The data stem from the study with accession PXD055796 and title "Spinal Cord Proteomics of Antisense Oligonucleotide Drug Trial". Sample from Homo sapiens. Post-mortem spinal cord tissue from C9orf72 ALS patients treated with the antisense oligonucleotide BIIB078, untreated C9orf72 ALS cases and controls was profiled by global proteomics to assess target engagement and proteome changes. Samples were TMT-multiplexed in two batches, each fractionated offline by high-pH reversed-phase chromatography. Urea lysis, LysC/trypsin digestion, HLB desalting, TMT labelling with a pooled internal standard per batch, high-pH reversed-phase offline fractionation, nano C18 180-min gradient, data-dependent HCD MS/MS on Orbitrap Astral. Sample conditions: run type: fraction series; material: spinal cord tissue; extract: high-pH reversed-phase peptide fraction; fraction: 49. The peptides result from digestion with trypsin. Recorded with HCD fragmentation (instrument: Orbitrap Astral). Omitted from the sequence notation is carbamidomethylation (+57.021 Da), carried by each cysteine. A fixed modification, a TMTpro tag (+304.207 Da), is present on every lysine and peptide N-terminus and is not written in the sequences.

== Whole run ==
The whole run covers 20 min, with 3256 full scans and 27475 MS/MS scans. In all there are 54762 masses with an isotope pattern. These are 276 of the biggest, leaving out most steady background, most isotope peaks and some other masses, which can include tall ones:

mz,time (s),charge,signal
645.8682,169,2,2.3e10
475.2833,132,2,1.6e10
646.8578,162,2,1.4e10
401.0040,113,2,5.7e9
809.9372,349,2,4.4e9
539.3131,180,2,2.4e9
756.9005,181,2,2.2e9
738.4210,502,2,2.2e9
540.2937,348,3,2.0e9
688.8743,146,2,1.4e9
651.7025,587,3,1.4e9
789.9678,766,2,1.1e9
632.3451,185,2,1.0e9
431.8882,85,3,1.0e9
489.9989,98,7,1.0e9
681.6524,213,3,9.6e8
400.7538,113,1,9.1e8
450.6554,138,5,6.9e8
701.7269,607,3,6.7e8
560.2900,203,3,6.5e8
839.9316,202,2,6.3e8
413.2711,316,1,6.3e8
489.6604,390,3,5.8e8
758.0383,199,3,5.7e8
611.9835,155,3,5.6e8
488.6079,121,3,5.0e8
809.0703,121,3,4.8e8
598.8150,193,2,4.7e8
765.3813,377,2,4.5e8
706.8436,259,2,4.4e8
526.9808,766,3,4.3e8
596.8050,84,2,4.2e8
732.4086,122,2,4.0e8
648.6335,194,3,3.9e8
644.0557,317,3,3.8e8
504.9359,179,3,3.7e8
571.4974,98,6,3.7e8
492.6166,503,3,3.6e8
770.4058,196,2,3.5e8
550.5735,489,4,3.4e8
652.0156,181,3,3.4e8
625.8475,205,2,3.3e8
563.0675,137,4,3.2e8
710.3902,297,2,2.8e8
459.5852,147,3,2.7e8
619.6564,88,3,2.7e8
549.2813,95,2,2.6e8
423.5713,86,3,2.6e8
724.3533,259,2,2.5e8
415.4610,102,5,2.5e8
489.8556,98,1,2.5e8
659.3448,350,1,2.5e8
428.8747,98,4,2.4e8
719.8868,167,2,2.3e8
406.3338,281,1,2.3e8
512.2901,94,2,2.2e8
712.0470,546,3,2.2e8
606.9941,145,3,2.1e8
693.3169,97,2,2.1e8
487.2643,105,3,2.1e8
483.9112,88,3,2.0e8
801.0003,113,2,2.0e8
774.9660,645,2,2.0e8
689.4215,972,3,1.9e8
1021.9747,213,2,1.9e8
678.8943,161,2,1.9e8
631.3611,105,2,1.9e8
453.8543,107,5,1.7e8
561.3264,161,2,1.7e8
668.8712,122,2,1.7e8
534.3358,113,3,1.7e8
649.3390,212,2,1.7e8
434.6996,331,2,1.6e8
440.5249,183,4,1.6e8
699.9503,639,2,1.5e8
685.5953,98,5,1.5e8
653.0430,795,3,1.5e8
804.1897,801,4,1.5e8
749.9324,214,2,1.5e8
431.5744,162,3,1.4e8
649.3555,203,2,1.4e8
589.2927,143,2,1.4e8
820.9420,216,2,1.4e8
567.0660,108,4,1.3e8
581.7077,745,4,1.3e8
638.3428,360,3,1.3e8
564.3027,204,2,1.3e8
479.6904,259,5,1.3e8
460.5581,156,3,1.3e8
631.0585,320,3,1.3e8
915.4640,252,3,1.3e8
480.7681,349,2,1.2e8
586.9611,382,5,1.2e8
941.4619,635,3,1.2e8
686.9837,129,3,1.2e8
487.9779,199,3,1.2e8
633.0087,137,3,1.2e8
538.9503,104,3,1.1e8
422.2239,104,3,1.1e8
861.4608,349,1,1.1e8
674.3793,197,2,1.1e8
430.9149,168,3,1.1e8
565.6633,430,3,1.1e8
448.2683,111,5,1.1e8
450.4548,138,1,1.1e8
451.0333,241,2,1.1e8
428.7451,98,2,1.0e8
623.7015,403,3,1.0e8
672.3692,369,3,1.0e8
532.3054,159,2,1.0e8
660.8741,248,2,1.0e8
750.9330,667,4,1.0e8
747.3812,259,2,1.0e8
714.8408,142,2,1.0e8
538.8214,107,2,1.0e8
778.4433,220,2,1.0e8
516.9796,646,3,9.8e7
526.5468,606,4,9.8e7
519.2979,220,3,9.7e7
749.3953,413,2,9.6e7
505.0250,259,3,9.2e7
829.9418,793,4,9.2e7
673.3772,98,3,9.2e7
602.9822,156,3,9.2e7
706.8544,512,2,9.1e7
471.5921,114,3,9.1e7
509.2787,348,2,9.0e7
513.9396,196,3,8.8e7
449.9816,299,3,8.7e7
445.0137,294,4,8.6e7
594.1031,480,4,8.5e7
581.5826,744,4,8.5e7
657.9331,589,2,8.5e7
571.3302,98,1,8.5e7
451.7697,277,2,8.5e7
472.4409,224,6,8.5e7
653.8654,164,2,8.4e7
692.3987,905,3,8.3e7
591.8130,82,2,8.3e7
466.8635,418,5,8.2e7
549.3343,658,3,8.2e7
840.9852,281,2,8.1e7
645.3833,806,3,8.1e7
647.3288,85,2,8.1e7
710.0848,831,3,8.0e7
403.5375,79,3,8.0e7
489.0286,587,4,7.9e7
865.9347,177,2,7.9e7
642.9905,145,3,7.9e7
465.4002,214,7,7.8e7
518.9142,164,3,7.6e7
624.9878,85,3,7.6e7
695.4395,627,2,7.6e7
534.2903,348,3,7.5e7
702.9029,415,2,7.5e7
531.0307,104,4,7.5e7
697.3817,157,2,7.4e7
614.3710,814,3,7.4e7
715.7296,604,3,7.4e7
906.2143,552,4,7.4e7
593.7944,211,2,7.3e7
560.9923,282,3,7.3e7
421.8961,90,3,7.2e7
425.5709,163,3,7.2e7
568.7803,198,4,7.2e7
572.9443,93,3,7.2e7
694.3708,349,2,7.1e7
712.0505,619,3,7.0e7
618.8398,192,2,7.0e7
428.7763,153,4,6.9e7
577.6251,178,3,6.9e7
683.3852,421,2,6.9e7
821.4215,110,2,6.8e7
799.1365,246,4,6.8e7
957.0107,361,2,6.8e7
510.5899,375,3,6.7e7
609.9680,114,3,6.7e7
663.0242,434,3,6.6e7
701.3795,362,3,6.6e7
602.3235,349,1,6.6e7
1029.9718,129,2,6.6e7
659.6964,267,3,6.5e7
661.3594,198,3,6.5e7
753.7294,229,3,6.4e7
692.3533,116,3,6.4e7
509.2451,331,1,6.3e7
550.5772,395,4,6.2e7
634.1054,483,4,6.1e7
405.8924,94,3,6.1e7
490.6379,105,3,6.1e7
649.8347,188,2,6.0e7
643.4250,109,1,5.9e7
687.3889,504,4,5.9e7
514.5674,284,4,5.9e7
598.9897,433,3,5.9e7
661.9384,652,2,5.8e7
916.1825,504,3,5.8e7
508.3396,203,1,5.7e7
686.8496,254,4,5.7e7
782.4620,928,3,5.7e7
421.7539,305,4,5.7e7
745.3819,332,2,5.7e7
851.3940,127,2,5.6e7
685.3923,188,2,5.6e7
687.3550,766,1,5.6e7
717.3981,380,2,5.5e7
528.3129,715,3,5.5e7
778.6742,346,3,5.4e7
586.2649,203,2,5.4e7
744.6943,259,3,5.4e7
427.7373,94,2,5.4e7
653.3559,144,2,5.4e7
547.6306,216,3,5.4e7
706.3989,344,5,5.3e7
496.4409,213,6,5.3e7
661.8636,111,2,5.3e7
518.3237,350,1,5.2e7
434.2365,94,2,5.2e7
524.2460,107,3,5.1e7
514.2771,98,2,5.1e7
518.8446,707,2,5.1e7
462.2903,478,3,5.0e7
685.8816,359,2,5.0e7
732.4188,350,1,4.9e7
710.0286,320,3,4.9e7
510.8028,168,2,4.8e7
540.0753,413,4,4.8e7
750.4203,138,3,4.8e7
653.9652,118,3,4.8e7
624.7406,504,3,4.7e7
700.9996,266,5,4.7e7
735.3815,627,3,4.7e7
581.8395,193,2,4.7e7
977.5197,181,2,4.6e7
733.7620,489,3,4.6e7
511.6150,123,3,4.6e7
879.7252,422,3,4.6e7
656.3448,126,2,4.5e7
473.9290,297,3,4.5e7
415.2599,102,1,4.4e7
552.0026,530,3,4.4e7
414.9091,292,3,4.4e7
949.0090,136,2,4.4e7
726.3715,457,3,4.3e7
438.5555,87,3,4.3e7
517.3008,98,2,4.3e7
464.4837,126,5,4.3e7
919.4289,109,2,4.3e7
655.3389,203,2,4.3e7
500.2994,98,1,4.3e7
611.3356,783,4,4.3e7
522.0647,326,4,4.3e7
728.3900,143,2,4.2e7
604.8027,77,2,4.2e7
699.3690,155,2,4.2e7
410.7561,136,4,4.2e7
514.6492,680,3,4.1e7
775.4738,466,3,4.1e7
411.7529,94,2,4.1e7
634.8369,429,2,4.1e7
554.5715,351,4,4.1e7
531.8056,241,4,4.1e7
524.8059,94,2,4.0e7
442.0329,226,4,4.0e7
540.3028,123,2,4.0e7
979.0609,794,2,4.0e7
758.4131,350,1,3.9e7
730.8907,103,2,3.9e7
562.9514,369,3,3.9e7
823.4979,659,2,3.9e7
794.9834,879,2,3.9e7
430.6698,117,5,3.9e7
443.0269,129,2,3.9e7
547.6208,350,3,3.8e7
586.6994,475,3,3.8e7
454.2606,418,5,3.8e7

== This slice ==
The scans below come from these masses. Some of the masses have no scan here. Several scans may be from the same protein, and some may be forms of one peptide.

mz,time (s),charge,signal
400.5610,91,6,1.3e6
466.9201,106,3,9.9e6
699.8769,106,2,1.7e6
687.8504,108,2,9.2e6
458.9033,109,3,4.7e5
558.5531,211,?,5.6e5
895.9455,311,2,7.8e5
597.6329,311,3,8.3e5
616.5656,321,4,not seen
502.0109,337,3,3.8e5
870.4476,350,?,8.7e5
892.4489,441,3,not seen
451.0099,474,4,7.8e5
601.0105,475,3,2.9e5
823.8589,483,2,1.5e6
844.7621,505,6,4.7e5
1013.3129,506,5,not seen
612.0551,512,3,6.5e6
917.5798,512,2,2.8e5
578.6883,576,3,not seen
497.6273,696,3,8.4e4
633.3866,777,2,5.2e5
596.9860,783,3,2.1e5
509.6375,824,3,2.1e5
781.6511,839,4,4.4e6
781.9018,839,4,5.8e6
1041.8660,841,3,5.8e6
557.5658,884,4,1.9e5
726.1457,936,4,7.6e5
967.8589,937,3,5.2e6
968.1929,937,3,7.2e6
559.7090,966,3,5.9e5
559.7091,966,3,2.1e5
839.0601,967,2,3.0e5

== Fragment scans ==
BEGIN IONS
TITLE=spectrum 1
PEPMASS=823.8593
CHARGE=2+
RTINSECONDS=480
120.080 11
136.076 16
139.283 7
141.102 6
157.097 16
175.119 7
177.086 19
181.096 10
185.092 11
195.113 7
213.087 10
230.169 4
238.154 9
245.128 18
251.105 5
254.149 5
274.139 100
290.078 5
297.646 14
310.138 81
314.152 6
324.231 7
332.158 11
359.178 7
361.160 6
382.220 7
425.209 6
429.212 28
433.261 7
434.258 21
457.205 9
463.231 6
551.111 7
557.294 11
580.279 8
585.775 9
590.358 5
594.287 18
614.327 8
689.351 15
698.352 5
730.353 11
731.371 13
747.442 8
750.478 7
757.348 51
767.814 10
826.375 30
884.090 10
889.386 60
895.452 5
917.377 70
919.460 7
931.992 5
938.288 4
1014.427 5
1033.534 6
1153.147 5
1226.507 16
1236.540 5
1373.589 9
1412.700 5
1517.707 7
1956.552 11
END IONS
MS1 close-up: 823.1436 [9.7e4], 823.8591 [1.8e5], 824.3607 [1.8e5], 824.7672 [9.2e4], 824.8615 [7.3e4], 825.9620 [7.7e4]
Proposed peptides:
#1 ECYCPPDFPSA [very high]
Source protein: Prolargin (PRELP, P51888)
Ion assignments: 120.080: imm(F) | 136.076: imm(Y) | 177.086: y2 | 274.139: y3 | 310.138: int. PPD | 332.158: int. FPS | 434.258: b1 | 457.205: int. PPDF | 594.287: b2 | 757.348: b3 | 889.386: a4 | 917.377: b4 | 1014.427: b5 | 1226.507: b7 | 1373.589: b8

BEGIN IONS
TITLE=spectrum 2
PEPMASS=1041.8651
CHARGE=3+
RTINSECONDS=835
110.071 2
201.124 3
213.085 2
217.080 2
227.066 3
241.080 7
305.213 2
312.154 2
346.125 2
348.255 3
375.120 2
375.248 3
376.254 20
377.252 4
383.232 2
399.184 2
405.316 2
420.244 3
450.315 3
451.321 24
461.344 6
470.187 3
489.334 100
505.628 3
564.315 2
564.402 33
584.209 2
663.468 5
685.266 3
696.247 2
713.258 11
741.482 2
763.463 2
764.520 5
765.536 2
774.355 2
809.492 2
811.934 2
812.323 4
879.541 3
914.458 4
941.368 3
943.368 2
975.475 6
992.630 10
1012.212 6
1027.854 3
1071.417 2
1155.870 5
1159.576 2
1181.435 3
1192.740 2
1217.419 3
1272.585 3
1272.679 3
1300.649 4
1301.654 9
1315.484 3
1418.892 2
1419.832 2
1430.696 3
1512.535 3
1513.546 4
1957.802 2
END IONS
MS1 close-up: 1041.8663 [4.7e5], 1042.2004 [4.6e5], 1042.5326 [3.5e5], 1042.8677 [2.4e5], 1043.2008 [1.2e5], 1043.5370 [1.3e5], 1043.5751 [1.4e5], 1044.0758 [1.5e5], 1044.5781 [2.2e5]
Proposed peptides:
#1 AIPPGCGDEVEEEDESILDTVIK [high]
Source protein: Complexin-1 (CPLX1, O14810)
Ion assignments: 201.124: int. SI | 217.080: int. ES | 305.213: cleaved tag | 348.255: a1 | 376.254: b1 | 451.321: y1 | 461.344: a2 | 489.334: b2 | 564.402: y2 | 584.209: int. PPGCGD | 663.468: y3 | 764.520: y4 | 879.541: y5 | 992.630: y6 | 1192.740: y8 | 1300.649: b10

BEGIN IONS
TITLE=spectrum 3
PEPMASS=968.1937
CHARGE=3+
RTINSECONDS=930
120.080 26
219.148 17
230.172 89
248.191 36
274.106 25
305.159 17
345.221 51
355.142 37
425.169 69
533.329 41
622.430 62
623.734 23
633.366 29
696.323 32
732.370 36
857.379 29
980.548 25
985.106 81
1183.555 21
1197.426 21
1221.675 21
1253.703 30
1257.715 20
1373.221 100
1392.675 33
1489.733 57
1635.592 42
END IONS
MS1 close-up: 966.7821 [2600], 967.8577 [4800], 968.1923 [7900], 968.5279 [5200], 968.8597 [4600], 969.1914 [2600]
Proposed peptides:
#1 LDGNYLKPPIPLDLMMCFR via the M+1 peak [high]
Source protein: Prolargin (PRELP, P51888)
Ion assignments: 120.080: imm(F) | 305.159: y2-NH3 | 533.329: b2 | 857.379: y6 | 980.548: b6 | 1392.675: y11 | 1489.733: y12

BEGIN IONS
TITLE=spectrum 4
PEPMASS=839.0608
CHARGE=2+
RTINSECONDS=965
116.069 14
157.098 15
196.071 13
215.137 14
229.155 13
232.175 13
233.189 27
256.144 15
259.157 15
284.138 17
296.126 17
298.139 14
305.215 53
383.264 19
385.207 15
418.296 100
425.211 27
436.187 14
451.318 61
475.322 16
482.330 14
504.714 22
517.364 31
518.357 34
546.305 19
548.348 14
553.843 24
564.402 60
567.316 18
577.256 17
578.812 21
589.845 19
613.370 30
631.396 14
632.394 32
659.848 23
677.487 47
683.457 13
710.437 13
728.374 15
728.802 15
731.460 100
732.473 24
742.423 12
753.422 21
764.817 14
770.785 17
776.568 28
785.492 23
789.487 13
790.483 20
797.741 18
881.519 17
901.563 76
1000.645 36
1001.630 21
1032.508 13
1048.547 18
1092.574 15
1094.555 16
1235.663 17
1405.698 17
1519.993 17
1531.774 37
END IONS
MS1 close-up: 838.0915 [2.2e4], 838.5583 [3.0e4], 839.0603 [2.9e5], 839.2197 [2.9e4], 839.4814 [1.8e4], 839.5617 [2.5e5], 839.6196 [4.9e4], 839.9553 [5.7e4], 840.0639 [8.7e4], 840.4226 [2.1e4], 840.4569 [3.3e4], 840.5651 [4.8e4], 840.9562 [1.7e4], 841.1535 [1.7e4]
Proposed peptides:
#1 LVDVVAVILK [very high]
Source protein: Tubulin-specific chaperone D (TBCD, Q9BTW9)
Ion assignments: 305.215: cleaved tag | 383.264: int. VAVI | 385.207: int. DVVA | 418.296: b1 | 451.318: y1 | 517.364: b2 | 564.402: y2 | 632.394: b3 | 677.487: y3 | 731.460: b4 | 901.563: b6

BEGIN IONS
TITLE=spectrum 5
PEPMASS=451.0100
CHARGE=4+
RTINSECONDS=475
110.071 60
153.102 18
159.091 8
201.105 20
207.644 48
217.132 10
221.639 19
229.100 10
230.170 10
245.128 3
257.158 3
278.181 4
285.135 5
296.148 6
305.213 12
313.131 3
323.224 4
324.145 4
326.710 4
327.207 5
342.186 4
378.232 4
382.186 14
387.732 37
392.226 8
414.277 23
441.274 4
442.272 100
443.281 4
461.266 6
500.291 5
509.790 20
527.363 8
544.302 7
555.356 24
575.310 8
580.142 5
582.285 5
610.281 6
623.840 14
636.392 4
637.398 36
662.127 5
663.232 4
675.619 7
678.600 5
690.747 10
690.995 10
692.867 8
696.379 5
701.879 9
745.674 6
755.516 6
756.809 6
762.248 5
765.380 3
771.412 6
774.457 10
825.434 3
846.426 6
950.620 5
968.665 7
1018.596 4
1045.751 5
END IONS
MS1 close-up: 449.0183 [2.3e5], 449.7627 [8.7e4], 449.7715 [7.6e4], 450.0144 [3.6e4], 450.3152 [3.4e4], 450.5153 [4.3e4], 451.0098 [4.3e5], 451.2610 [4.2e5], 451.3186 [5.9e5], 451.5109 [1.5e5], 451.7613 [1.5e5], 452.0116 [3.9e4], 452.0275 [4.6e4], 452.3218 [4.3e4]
Proposed peptides:
#1 HLPMPFHWK [very high]
Source protein: Signal transducer and activator of transcription 6 (STAT6, P42226)
Ion assignments: 110.071: imm(H) | 159.091: imm(W) | 201.105: int. PM-CO | 217.132: int. PF-CO | 221.639: b1(2+) | 229.100: int. PM | 245.128: int. PF | 278.181: b2(2+) | 285.135: int. FH | 296.148: int. HW-CO | 305.213: cleaved tag | 324.145: int. HW | 326.710: b3(2+) | 342.186: int. LPM | 382.186: int. PFH | 387.732: y3(2+) | 392.226: b4(2+) | 414.277: a1 | 442.272: b1 | 461.266: y4(2+) | 509.790: y5(2+) | 527.363: a2 | 555.356: b2 | 575.310: y6(2+) | 610.281: int. PMPFH | 623.840: y7(2+) | 637.398: y2 | 774.457: y3

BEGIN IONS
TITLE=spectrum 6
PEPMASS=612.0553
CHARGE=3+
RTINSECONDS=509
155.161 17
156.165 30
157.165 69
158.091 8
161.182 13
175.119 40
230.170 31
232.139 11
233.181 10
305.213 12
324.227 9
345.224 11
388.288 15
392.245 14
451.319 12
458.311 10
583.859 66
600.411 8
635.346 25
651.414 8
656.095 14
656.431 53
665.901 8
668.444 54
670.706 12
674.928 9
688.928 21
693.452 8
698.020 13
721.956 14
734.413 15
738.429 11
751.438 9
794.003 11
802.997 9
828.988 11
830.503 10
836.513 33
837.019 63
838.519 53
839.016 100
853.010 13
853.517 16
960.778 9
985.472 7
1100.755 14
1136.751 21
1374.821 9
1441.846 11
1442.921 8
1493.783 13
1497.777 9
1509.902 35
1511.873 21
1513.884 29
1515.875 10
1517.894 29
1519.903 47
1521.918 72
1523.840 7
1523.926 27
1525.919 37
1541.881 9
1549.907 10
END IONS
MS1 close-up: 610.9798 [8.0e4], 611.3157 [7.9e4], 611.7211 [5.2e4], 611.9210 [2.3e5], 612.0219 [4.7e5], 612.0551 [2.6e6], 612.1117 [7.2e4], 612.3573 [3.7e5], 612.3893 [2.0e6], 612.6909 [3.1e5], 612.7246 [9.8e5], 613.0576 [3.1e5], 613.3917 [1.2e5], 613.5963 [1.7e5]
Proposed peptides:
#1 SGWVKPIIIGR [very high]
Source protein: Isocitrate dehydrogenase [NADP] cytoplasmic (IDH1, O75874)
Ion assignments: 158.091: y1-NH3 | 175.119: y1 | 232.139: y2 | 305.213: cleaved tag | 324.227: int. PII | 345.224: y3 | 392.245: b1 | 458.311: y4 | 583.859: b5(2+) | 600.411: y8(2+) | 635.346: b3 | 651.414: y6-NH3 | 668.444: y6 | 688.928: b7(2+) | 693.452: y9(2+) | 721.956: y10(2+) | 734.413: b4 | 1100.755: y7 | 1442.921: y10

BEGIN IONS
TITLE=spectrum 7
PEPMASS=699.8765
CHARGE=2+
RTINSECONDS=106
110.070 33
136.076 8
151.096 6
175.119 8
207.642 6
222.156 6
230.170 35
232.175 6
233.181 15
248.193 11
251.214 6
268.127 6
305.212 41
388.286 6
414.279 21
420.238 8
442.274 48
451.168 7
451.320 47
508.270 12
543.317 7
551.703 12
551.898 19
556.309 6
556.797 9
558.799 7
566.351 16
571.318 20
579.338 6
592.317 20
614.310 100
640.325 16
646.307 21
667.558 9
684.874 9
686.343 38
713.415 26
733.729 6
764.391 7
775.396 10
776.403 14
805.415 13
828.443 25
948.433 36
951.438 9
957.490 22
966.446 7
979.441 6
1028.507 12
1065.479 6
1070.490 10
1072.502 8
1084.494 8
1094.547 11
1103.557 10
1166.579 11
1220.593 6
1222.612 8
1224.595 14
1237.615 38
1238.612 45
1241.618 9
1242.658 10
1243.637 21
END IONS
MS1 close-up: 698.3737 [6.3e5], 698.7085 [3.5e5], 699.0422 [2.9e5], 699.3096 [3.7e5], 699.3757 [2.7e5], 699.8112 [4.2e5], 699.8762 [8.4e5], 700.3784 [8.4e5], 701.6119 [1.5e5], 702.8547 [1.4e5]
Proposed peptides:
#1 HEDRPQ[+0.9840]RR [low]
#2 HEDRPQR[+0.9840]R [very low]
#3 HEDR[+0.9840]PQRR [very low]
Positional isomers that this scan does not fully resolve.
Source protein: SLIT-ROBO Rho GTPase-activating protein 3 (SRGAP3, O43295)
Ion assignments (first sequence): 110.070: imm(H) | 175.119: y1 | 305.212: cleaved tag | 414.279: a1 | 442.274: b1 | 543.317: a2 | 571.318: b2 | 686.343: b3 | 713.415: y5 | 828.443: y6 | 957.490: y7

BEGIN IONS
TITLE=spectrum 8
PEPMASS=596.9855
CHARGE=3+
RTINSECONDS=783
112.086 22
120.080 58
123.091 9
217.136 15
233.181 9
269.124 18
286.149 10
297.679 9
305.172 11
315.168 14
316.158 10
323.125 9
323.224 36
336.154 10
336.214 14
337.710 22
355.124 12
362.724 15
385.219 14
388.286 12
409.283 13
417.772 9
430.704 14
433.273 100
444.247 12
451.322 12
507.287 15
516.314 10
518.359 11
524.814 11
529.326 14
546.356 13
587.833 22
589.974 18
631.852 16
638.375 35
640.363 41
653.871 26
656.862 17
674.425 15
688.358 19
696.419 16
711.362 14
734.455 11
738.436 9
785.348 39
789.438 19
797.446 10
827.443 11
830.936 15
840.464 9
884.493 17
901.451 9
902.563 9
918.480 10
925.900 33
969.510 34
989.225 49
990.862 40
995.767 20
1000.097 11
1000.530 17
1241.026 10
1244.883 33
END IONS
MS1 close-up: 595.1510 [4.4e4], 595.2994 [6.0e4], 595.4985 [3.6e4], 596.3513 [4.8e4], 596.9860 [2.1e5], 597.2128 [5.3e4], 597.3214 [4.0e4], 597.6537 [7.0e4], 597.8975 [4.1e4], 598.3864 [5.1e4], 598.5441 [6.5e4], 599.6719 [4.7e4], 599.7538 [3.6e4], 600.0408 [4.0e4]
Proposed peptides:
#1 QLQDELEMLVE[-18.0106]R [moderate]
#2 QLQDELE[-18.0106]MLVER [very low]
Positional isomers that this scan does not fully resolve.
Source protein: 26S proteasome non-ATPase regulatory subunit 2 (PSMD2, Q13200)
Ion assignments (first sequence): 112.086: imm(R-NH3) | 269.124: y2-NH3 | 286.149: y2 | 385.219: y3 | 433.273: b1 | 518.359: a2 | 529.326: b2-NH3 | 546.356: b2 | 674.425: b3 | 789.438: b4 | 901.451: b5-NH3 | 918.480: b5 | 1000.530: y8

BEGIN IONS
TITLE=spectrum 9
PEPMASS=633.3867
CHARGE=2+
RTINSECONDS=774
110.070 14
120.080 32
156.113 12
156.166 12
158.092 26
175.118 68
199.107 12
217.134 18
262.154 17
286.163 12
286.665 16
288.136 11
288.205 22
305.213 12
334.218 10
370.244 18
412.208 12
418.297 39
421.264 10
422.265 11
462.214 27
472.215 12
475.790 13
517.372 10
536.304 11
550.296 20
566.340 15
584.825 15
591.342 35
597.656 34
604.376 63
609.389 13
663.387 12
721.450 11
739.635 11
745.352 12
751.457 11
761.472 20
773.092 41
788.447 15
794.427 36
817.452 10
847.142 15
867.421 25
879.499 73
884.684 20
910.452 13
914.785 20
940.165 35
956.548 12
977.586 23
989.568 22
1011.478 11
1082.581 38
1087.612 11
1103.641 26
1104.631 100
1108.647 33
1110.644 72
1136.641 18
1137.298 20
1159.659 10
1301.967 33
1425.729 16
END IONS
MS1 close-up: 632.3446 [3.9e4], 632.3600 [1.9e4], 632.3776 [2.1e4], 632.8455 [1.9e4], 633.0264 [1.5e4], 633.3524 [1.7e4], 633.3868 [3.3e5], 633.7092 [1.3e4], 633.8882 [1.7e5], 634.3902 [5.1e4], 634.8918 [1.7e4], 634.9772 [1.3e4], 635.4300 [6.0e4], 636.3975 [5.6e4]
Proposed peptides:
#1 LWFQVLR [high]
Source protein: BAI1-associated protein 3 (BAIAP3, O94812)
Ion assignments: 120.080: imm(F) | 158.092: y1-NH3 | 175.118: y1 | 288.205: y2 | 305.213: cleaved tag | 370.244: y3-NH3 | 418.297: b1 | 462.214: int. WFQ | 604.376: b2 | 879.499: b4

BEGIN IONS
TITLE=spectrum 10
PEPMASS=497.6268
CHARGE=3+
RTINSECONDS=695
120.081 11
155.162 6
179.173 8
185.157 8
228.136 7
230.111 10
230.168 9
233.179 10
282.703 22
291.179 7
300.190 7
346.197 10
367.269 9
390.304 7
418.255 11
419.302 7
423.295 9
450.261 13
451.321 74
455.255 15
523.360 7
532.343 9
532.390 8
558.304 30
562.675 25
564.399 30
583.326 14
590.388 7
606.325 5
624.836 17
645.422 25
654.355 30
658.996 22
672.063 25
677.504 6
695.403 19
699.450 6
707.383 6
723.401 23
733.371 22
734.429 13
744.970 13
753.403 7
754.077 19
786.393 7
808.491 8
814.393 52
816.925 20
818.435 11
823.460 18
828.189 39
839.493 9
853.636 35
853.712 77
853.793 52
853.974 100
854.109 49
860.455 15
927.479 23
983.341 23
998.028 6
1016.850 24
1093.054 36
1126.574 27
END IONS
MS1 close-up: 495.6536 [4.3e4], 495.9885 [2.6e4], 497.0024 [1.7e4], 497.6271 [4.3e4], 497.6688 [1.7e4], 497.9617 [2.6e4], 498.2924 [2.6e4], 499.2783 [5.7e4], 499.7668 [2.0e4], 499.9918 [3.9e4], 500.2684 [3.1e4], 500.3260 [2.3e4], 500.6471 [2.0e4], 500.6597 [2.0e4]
Proposed peptides:
#1 FMACLLK [high]
Source protein: DENN domain-containing protein 4B (DENND4B, O75064)
Ion assignments: 120.081: imm(F) | 282.703: y2(2+) | 451.321: y1 | 564.399: y2 | 583.326: b2 | 654.355: b3 | 786.393: a4 | 814.393: b4 | 927.479: b5

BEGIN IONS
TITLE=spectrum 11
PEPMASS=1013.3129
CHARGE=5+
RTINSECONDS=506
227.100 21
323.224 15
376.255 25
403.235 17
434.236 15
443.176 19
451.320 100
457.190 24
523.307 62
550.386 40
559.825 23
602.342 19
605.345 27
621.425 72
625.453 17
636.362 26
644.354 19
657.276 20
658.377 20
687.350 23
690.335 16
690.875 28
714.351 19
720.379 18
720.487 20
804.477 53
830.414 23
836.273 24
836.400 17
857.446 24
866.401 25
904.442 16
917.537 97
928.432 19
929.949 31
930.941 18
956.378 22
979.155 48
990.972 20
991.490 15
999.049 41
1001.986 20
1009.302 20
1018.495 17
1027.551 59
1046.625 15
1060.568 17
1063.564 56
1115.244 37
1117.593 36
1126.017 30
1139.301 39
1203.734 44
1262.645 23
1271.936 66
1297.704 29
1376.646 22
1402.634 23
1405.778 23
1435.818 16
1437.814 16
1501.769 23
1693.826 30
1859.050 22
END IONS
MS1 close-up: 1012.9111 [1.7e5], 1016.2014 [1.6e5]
Proposed peptides:
#1 APYPALQASETPEETEAEPESTSEKPSDVNTEETSVAVK via the M+2 peak [low]
Source protein: Triacylglycerol hydrolase DDHD2 (DDHD2, O94830), if the peptide is right
Ion assignments: 376.255: b1 | 443.176: int. EPES | 451.320: y1 | 457.190: int. ETPE | 550.386: y2 | 621.425: y3 | 636.362: b3 | 720.487: y4 | 917.537: b6 | 1009.302: parent-H2O(5+)

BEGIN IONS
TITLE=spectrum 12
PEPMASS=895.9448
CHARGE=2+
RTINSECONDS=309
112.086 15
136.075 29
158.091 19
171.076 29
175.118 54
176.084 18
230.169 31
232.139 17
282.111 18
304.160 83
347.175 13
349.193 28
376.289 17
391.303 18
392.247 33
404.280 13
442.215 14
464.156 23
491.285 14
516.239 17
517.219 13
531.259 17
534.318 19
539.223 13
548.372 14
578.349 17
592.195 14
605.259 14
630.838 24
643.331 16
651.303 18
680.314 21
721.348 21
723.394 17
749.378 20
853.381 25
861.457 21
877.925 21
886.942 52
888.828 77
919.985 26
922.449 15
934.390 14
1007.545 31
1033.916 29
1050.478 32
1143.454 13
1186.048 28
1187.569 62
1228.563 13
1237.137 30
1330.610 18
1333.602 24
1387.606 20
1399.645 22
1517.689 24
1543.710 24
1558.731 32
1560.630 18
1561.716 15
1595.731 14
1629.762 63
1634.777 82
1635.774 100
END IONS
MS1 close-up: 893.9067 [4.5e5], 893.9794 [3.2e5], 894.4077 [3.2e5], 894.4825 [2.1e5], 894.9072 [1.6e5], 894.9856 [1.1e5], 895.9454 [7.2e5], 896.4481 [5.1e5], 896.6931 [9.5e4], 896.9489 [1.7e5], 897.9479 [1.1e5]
Proposed peptides:
#1 VSSYVGENAEFER [very high]
Source protein: Succinyl-CoA:3-ketoacid coenzyme A transferase 1, mitochondrial (OXCT1, P55809)
Ion assignments: 112.086: imm(R-NH3) | 136.075: imm(Y) | 158.091: y1-NH3 | 175.118: y1 | 304.160: y2 | 376.289: a1 | 404.280: b1 | 578.349: b3 | 651.303: y5 | 723.394: b4-H2O | 886.942: parent-H2O(2+) | 934.390: y8-NH3 | 1050.478: y9 | 1387.606: y12

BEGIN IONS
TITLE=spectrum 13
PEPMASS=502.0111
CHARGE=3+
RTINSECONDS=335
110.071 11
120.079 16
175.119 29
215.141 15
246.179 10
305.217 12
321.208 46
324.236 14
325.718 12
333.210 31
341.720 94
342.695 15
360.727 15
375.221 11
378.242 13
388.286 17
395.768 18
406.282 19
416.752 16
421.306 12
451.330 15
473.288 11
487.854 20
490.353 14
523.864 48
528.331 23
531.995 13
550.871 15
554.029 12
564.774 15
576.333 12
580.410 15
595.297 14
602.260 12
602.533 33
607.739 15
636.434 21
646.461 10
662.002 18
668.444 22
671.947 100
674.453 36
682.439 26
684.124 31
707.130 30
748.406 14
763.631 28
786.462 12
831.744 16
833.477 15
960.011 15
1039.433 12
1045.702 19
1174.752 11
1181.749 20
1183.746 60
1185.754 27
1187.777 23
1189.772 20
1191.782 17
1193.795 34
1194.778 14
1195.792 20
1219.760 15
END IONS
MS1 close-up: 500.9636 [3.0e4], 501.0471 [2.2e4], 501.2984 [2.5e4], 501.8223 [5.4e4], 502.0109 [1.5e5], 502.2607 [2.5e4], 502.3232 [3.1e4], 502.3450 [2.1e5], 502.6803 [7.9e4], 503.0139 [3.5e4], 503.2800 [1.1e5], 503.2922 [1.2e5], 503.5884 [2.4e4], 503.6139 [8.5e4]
Relative to scan 6, the neutral mass is about 330.13 Da lighter. The peaks in common include that scan's y1 and y6. Moved by the same mass, divided by the ion's charge: scan 6's b7(2+) to 523.864 (b4(2+) here).
Proposed peptides:
#1 VKPIIIGR [moderate]
Source protein: Isocitrate dehydrogenase [NADP] cytoplasmic (IDH1, O75874), if the peptide is right
Ion assignments: 175.119: y1 | 523.864: b4(2+) | 550.871: y7(2+) | 580.410: b5(2+) | 668.444: y6

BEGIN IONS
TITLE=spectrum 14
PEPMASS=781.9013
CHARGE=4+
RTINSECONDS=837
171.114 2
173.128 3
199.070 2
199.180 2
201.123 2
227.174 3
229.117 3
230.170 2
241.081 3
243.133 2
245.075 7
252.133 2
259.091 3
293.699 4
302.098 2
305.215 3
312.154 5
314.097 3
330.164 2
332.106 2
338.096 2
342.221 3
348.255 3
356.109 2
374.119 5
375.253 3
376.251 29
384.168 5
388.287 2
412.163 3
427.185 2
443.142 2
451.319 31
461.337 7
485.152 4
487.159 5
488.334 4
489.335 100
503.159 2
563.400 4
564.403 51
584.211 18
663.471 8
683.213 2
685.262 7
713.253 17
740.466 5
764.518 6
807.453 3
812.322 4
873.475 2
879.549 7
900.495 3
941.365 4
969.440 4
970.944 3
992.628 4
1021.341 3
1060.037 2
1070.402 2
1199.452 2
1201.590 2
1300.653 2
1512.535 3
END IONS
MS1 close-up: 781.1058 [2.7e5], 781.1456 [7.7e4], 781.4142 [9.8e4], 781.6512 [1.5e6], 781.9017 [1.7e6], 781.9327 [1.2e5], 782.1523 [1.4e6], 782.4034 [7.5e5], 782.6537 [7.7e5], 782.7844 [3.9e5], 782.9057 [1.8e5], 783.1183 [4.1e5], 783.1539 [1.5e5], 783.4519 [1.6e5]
Proposed peptides:
#1 AIPPGCGDEVEEEDESILDTVIK via the M+1 peak [very high]
Source protein: Complexin-1 (CPLX1, O14810)
Ion assignments: 173.128: int. SI-CO | 199.180: int. IL-CO | 201.123: int. SI | 227.174: int. IL | 229.117: int. EV | 241.081: int. EE-H2O | 245.075: int. DE | 252.133: int. PPG | 259.091: int. EE | 302.098: int. GDE | 305.215: cleaved tag | 312.154: int. ESI-H2O | 314.097: int. DES-H2O | 330.164: int. ESI | 332.106: int. DES | 348.255: a1 | 356.109: int. EED-H2O | 374.119: int. EED | 376.251: b1 | 412.163: int. PPGC | 451.319: y1 | 461.337: a2 | 487.159: int. PGCGD | 489.335: b2 | 503.159: int. EEED | 564.403: y2 | 584.211: int. PPGCGD | 663.471: y3 | 740.466: b5 | 764.518: y4 | 879.549: y5 | 900.495: b6 | 992.628: y6 | 1201.590: b9 | 1300.653: b10

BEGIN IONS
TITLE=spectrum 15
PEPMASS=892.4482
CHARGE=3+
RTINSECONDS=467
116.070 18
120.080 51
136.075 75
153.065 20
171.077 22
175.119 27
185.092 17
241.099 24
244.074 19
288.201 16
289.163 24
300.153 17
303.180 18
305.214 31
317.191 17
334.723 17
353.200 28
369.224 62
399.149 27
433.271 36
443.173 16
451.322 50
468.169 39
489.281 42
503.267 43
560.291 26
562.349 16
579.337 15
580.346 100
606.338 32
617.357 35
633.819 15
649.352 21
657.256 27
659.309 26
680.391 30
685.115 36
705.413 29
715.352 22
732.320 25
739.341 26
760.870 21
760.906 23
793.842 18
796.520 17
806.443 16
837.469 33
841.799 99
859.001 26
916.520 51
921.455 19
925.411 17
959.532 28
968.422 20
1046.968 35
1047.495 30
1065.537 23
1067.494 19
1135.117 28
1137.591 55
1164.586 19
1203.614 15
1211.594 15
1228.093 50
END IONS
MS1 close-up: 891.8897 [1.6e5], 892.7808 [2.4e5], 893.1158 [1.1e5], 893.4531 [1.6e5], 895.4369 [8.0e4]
Proposed peptides:
#1 QFPEDGSVCTLPTEETEK [high]
Source protein: Spondin-1 (SPON1, Q9HCB6)
Ion assignments: 120.080: imm(F) | 305.214: cleaved tag | 399.149: int. PEDG | 433.271: b1 | 451.322: y1 | 560.291: y7-H2O(2+) | 562.349: y2-H2O | 580.346: b2 | 806.443: b4 | 921.455: b5 | 1047.495: b7-H2O | 1065.537: b7 | 1137.591: y7 | 1164.586: b8

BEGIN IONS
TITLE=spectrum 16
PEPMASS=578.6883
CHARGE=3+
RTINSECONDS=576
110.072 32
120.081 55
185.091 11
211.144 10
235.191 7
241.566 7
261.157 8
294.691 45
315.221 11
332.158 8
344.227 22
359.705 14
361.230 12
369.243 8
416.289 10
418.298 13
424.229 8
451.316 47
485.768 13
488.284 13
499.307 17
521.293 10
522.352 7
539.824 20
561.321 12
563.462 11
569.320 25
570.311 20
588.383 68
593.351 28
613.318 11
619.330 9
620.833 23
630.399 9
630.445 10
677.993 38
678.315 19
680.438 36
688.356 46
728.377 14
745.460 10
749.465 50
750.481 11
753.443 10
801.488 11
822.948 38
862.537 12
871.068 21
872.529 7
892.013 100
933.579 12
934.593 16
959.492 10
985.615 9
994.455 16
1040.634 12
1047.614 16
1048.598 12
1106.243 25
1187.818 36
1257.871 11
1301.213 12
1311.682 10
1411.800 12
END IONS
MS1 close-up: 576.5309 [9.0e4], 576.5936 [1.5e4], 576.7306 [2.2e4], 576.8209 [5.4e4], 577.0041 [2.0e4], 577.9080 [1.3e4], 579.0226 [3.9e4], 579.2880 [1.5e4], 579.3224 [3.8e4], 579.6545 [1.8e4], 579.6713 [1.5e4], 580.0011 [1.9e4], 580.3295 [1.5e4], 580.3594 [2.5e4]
Proposed peptides:
#1 LPSFLANVHK [very high]
Source protein: N-acetylgalactosamine kinase (GALK2, Q01415)
Ion assignments: 110.072: imm(H) | 120.081: imm(F) | 294.691: y2(2+) | 332.158: int. PSF | 344.227: y3(2+) | 418.298: b1 | 451.316: y1 | 588.383: y2 | 749.465: b4 | 801.488: y4 | 862.537: b5 | 872.529: y5 | 933.579: b6 | 985.615: y6 | 1047.614: b7

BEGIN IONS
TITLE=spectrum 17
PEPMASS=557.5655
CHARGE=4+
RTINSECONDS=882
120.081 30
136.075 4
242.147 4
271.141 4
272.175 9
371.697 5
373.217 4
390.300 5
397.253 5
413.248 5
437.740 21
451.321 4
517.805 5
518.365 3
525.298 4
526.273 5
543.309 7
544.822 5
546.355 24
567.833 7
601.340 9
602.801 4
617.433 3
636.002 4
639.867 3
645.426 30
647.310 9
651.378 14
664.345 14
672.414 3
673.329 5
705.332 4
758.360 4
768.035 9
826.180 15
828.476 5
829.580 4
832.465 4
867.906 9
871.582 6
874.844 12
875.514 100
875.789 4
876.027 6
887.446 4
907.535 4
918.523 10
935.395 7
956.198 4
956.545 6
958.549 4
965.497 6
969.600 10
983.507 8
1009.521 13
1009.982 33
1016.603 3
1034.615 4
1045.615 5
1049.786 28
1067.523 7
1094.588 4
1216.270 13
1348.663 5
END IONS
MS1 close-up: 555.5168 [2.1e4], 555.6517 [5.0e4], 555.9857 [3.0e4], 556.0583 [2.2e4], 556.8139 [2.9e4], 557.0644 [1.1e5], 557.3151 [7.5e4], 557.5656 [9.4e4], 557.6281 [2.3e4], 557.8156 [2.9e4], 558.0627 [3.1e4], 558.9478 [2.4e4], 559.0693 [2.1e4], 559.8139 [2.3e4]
Proposed peptides:
#1 LGAVFNQVAFPLQYTPR via the M+2 peak [moderate]
Source protein: Splicing factor 3B subunit 3 (SF3B3, Q15393), if the peptide is right
Ion assignments: 120.081: imm(F) | 136.075: imm(Y) | 272.175: y2 | 373.217: y3 | 390.300: a1 | 437.740: y7(2+) | 518.365: a3 | 546.355: b3 | 617.433: a4 | 645.426: b4 | 647.310: y5-NH3 | 664.345: y5 | 1016.603: b7-H2O | 1034.615: b7

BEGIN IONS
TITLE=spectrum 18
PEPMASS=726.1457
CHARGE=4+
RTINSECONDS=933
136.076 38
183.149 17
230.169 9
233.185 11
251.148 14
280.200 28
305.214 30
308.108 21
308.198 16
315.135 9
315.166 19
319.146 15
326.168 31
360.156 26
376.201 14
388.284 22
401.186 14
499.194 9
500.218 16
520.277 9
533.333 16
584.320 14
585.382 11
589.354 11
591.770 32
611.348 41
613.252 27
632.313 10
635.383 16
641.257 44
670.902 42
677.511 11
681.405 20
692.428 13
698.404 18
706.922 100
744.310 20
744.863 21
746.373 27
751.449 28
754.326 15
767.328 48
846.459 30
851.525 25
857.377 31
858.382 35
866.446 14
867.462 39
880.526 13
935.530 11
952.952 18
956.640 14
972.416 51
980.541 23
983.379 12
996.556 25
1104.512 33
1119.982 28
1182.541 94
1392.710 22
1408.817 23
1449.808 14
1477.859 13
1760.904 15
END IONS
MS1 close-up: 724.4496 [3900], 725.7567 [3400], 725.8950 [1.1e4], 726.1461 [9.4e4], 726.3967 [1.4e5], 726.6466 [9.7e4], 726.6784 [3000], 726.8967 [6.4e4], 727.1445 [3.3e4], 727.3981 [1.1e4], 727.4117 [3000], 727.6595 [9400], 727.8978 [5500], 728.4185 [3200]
Proposed peptides:
#1 LDGNYLKPPIPLDLMMCFR [very high]
Source protein: Prolargin (PRELP, P51888)
Ion assignments: 136.076: imm(Y) | 305.214: cleaved tag | 308.198: int. PPI | 533.333: b2 | 591.770: y9(2+) | 613.252: y4 | 698.404: b7-NH3(2+) | 706.922: b7(2+) | 744.310: y5 | 851.525: b10-H2O(2+) | 857.377: y6 | 867.462: b5 | 972.416: y7 | 980.541: b6 | 1182.541: y9 | 1392.710: y11

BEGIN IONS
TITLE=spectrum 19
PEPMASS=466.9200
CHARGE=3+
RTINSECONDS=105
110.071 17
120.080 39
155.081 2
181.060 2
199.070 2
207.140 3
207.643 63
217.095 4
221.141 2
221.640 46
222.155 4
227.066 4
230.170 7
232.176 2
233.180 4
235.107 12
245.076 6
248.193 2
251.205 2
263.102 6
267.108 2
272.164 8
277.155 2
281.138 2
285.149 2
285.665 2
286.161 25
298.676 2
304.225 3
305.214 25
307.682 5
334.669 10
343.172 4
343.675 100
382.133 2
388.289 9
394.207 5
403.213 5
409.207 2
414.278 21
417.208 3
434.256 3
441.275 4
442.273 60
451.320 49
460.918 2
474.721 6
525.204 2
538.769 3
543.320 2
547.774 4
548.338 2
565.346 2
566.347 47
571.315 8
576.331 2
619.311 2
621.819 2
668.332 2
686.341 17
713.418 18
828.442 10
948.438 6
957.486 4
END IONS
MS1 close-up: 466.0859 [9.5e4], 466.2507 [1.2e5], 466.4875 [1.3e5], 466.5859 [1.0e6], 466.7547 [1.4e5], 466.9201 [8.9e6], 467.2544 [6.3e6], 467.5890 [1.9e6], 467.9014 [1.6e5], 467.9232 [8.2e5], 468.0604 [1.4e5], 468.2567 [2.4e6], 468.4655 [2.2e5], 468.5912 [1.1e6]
Proposed peptides: no peptide assigned

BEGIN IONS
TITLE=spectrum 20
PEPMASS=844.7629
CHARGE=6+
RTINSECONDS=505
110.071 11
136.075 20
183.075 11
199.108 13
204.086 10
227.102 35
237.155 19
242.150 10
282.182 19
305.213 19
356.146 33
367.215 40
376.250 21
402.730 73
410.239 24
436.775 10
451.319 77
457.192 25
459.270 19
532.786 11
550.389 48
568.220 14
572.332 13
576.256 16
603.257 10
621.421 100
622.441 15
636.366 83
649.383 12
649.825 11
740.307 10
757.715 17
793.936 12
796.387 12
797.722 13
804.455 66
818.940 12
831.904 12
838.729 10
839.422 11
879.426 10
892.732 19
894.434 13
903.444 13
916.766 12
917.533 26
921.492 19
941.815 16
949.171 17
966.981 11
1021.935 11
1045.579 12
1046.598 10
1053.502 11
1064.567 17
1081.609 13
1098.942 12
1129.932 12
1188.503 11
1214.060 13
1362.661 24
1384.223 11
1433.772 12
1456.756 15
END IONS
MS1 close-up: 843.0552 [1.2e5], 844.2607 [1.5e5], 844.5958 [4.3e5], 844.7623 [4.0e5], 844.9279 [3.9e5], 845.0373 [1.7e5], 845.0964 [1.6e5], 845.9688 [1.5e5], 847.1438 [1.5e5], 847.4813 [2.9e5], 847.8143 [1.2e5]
Proposed peptides:
#1 APYPALQASETPEETEAEPESTSEKPSDVNTEETSVAVK via the M+3 peak [low]
Source protein: Triacylglycerol hydrolase DDHD2 (DDHD2, O94830), if the peptide is right
Ion assignments: 136.075: imm(Y) | 282.182: int. PAL | 305.213: cleaved tag | 356.146: int. PEE | 376.250: b1 | 410.239: int. PALQ | 451.319: y1 | 457.192: int. ETPE | 550.389: y2 | 621.421: y3 | 636.366: b3 | 649.383: int. SEK | 804.455: b5 | 917.533: b6 | 1433.772: b11

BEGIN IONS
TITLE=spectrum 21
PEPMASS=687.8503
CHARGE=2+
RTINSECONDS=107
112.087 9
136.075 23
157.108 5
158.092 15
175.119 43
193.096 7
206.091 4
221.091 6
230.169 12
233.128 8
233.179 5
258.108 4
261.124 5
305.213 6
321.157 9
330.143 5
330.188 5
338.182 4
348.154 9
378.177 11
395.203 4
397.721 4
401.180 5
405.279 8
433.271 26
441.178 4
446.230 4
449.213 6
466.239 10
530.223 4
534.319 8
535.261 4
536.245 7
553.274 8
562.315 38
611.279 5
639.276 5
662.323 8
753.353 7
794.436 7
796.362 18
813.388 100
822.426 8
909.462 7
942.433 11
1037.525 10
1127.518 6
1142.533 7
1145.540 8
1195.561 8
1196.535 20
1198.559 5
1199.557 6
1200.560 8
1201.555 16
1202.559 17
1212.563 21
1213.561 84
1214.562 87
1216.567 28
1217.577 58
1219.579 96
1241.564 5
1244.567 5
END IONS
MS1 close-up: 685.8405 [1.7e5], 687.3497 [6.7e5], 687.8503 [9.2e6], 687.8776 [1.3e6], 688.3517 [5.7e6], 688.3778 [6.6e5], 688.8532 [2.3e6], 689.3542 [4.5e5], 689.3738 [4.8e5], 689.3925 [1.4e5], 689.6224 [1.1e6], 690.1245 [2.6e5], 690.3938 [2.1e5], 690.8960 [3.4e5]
Proposed peptides:
#1 QEPYSAGYR [very high]
Source protein: Arf-GAP with dual PH domain-containing protein 1 (ADAP1, O75689)
Ion assignments: 112.087: imm(R-NH3) | 136.075: imm(Y) | 157.108: y1-H2O | 158.092: y1-NH3 | 175.119: y1 | 305.213: cleaved tag | 321.157: y2-NH3 | 330.143: int. PYS-H2O | 338.182: y2 | 348.154: int. PYS | 378.177: y3-NH3 | 395.203: y3 | 405.279: a1 | 433.271: b1 | 449.213: y4-NH3 | 466.239: y4 | 534.319: a2 | 535.261: y5-H2O | 536.245: y5-NH3 | 553.274: y5 | 562.315: b2 | 639.276: int. PYSAGY | 794.436: a4 | 796.362: y7-NH3 | 813.388: y7 | 822.426: b4 | 909.462: b5 | 942.433: y8 | 1037.525: b7

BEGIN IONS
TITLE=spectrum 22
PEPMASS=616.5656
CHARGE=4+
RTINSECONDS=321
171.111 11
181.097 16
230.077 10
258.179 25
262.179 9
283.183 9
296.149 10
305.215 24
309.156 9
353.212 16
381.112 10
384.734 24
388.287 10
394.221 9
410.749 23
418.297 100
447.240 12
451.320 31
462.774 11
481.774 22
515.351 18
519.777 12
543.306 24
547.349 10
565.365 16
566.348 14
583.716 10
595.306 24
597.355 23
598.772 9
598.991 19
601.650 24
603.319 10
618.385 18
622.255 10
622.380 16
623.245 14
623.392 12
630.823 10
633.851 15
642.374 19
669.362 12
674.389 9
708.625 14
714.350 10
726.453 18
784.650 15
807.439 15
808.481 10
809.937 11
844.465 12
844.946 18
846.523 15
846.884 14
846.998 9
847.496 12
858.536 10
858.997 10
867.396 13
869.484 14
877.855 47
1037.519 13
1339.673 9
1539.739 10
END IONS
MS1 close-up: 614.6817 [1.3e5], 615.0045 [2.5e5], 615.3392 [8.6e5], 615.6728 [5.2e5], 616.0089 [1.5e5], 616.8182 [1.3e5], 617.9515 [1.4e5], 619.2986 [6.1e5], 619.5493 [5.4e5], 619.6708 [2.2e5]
Proposed peptides:
#1 LPPNTNDEVDEDPTGNK [high]
Source protein: Splicing factor 3B subunit 3 (SF3B3, Q15393)
Ion assignments: 283.183: y2(2+) | 305.215: cleaved tag | 309.156: int. PPN | 353.212: y4-H2O(2+) | 410.749: y5(2+) | 418.297: b1 | 451.320: y1 | 515.351: b2 | 547.349: y2-H2O | 565.365: y2 | 622.380: y3 | 630.823: y9-H2O(2+) | 726.453: b4

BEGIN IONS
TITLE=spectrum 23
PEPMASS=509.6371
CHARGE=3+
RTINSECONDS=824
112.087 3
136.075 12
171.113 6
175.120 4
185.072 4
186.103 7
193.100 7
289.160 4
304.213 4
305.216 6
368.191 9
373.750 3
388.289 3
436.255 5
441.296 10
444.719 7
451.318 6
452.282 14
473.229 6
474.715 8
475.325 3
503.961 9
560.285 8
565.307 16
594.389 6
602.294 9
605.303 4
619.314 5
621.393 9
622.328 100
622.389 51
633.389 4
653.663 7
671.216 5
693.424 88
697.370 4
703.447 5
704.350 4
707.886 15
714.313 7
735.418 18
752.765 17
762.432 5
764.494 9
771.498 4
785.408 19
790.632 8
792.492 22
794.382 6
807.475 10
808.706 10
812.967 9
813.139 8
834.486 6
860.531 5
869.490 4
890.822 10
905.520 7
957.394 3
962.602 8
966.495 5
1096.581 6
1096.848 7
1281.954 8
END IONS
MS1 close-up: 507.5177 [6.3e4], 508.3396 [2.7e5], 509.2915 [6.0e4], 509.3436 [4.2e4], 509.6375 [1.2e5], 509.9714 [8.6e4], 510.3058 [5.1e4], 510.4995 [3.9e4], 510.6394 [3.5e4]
Proposed peptides:
#1 FGIAVLGYLNR [very high]
Source protein: Integrin alpha-2 (ITGA2, P17301)
Ion assignments: 112.087: imm(R-NH3) | 136.075: imm(Y) | 171.113: int. GI | 175.120: y1 | 289.160: y2 | 305.216: cleaved tag | 452.282: b1 | 503.961: parent-NH3(3+) | 565.307: y4 | 594.389: a3 | 605.303: y5-NH3 | 622.328: y5 | 622.389: b3 | 693.424: b4 | 735.418: y6 | 764.494: a5 | 792.492: b5 | 834.486: y7 | 905.520: y8 | 962.602: b7

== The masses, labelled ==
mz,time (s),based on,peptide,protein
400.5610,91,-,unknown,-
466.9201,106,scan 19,unknown,-
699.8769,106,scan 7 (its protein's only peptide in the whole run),HEDRPQ[+0.9840]RR (site uncertain),SRGAP3 (rests on one peptide)
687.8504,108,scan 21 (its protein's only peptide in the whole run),QEPYSAGYR,ADAP1 (rests on one peptide)
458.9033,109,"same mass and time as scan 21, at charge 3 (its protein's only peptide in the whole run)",QEPYSAGYR,ADAP1 (rests on one peptide)
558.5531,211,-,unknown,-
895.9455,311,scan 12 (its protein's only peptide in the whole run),VSSYVGENAEFER,OXCT1 (rests on one peptide)
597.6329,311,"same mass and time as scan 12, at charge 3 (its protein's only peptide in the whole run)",VSSYVGENAEFER,OXCT1 (rests on one peptide)
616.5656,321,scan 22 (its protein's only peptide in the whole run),LPPNTNDEVDEDPTGNK,SF3B3 (rests on one peptide)
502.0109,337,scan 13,VKPIIIGR (uncertain),"IDH1, if the peptide is right"
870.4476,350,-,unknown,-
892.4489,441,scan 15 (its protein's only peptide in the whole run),QFPEDGSVCTLPTEETEK,SPON1 (rests on one peptide)
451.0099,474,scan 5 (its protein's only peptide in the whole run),HLPMPFHWK,STAT6 (rests on one peptide)
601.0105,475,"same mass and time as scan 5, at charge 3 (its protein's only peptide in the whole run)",HLPMPFHWK,STAT6 (rests on one peptide)
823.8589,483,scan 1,ECYCPPDFPSA,PRELP
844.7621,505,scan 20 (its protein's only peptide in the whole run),APYPALQASETPEETEAEPESTSEKPSDVNTEETSVAVK via the M+3 peak (uncertain),"DDHD2, if the peptide is right (rests on one peptide)"
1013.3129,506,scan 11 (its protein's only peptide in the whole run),APYPALQASETPEETEAEPESTSEKPSDVNTEETSVAVK via the M+2 peak (uncertain),"DDHD2, if the peptide is right (rests on one peptide)"
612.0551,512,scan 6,SGWVKPIIIGR,IDH1
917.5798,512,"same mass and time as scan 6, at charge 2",SGWVKPIIIGR,IDH1
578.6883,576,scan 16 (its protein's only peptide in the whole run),LPSFLANVHK,GALK2 (rests on one peptide)
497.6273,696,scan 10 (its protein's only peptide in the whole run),FMACLLK,DENND4B (rests on one peptide)
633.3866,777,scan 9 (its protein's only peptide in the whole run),LWFQVLR,BAIAP3 (rests on one peptide)
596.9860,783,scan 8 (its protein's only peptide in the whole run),QLQDELEMLVE[-18.0106]R (site uncertain),PSMD2 (rests on one peptide)
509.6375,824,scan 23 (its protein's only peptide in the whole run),FGIAVLGYLNR,ITGA2 (rests on one peptide)
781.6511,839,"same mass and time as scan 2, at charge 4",AIPPGCGDEVEEEDESILDTVIK,CPLX1
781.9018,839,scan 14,AIPPGCGDEVEEEDESILDTVIK via the M+1 peak,CPLX1
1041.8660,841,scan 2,AIPPGCGDEVEEEDESILDTVIK,CPLX1
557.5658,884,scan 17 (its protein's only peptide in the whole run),LGAVFNQVAFPLQYTPR via the M+2 peak (uncertain),"SF3B3, if the peptide is right (rests on one peptide)"
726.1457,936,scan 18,LDGNYLKPPIPLDLMMCFR,PRELP
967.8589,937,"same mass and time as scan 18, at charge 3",LDGNYLKPPIPLDLMMCFR,PRELP
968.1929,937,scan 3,LDGNYLKPPIPLDLMMCFR via the M+1 peak,PRELP
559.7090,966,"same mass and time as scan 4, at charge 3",LVDVVAVILK,TBCD
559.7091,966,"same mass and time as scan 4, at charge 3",LVDVVAVILK,TBCD
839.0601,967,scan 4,LVDVVAVILK,TBCD

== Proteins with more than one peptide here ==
- Scans 1, 3 and 18: 2 peptides of Prolargin (PRELP, P51888). These scans cover residues 76-86 and 357-375 of its 382 residues.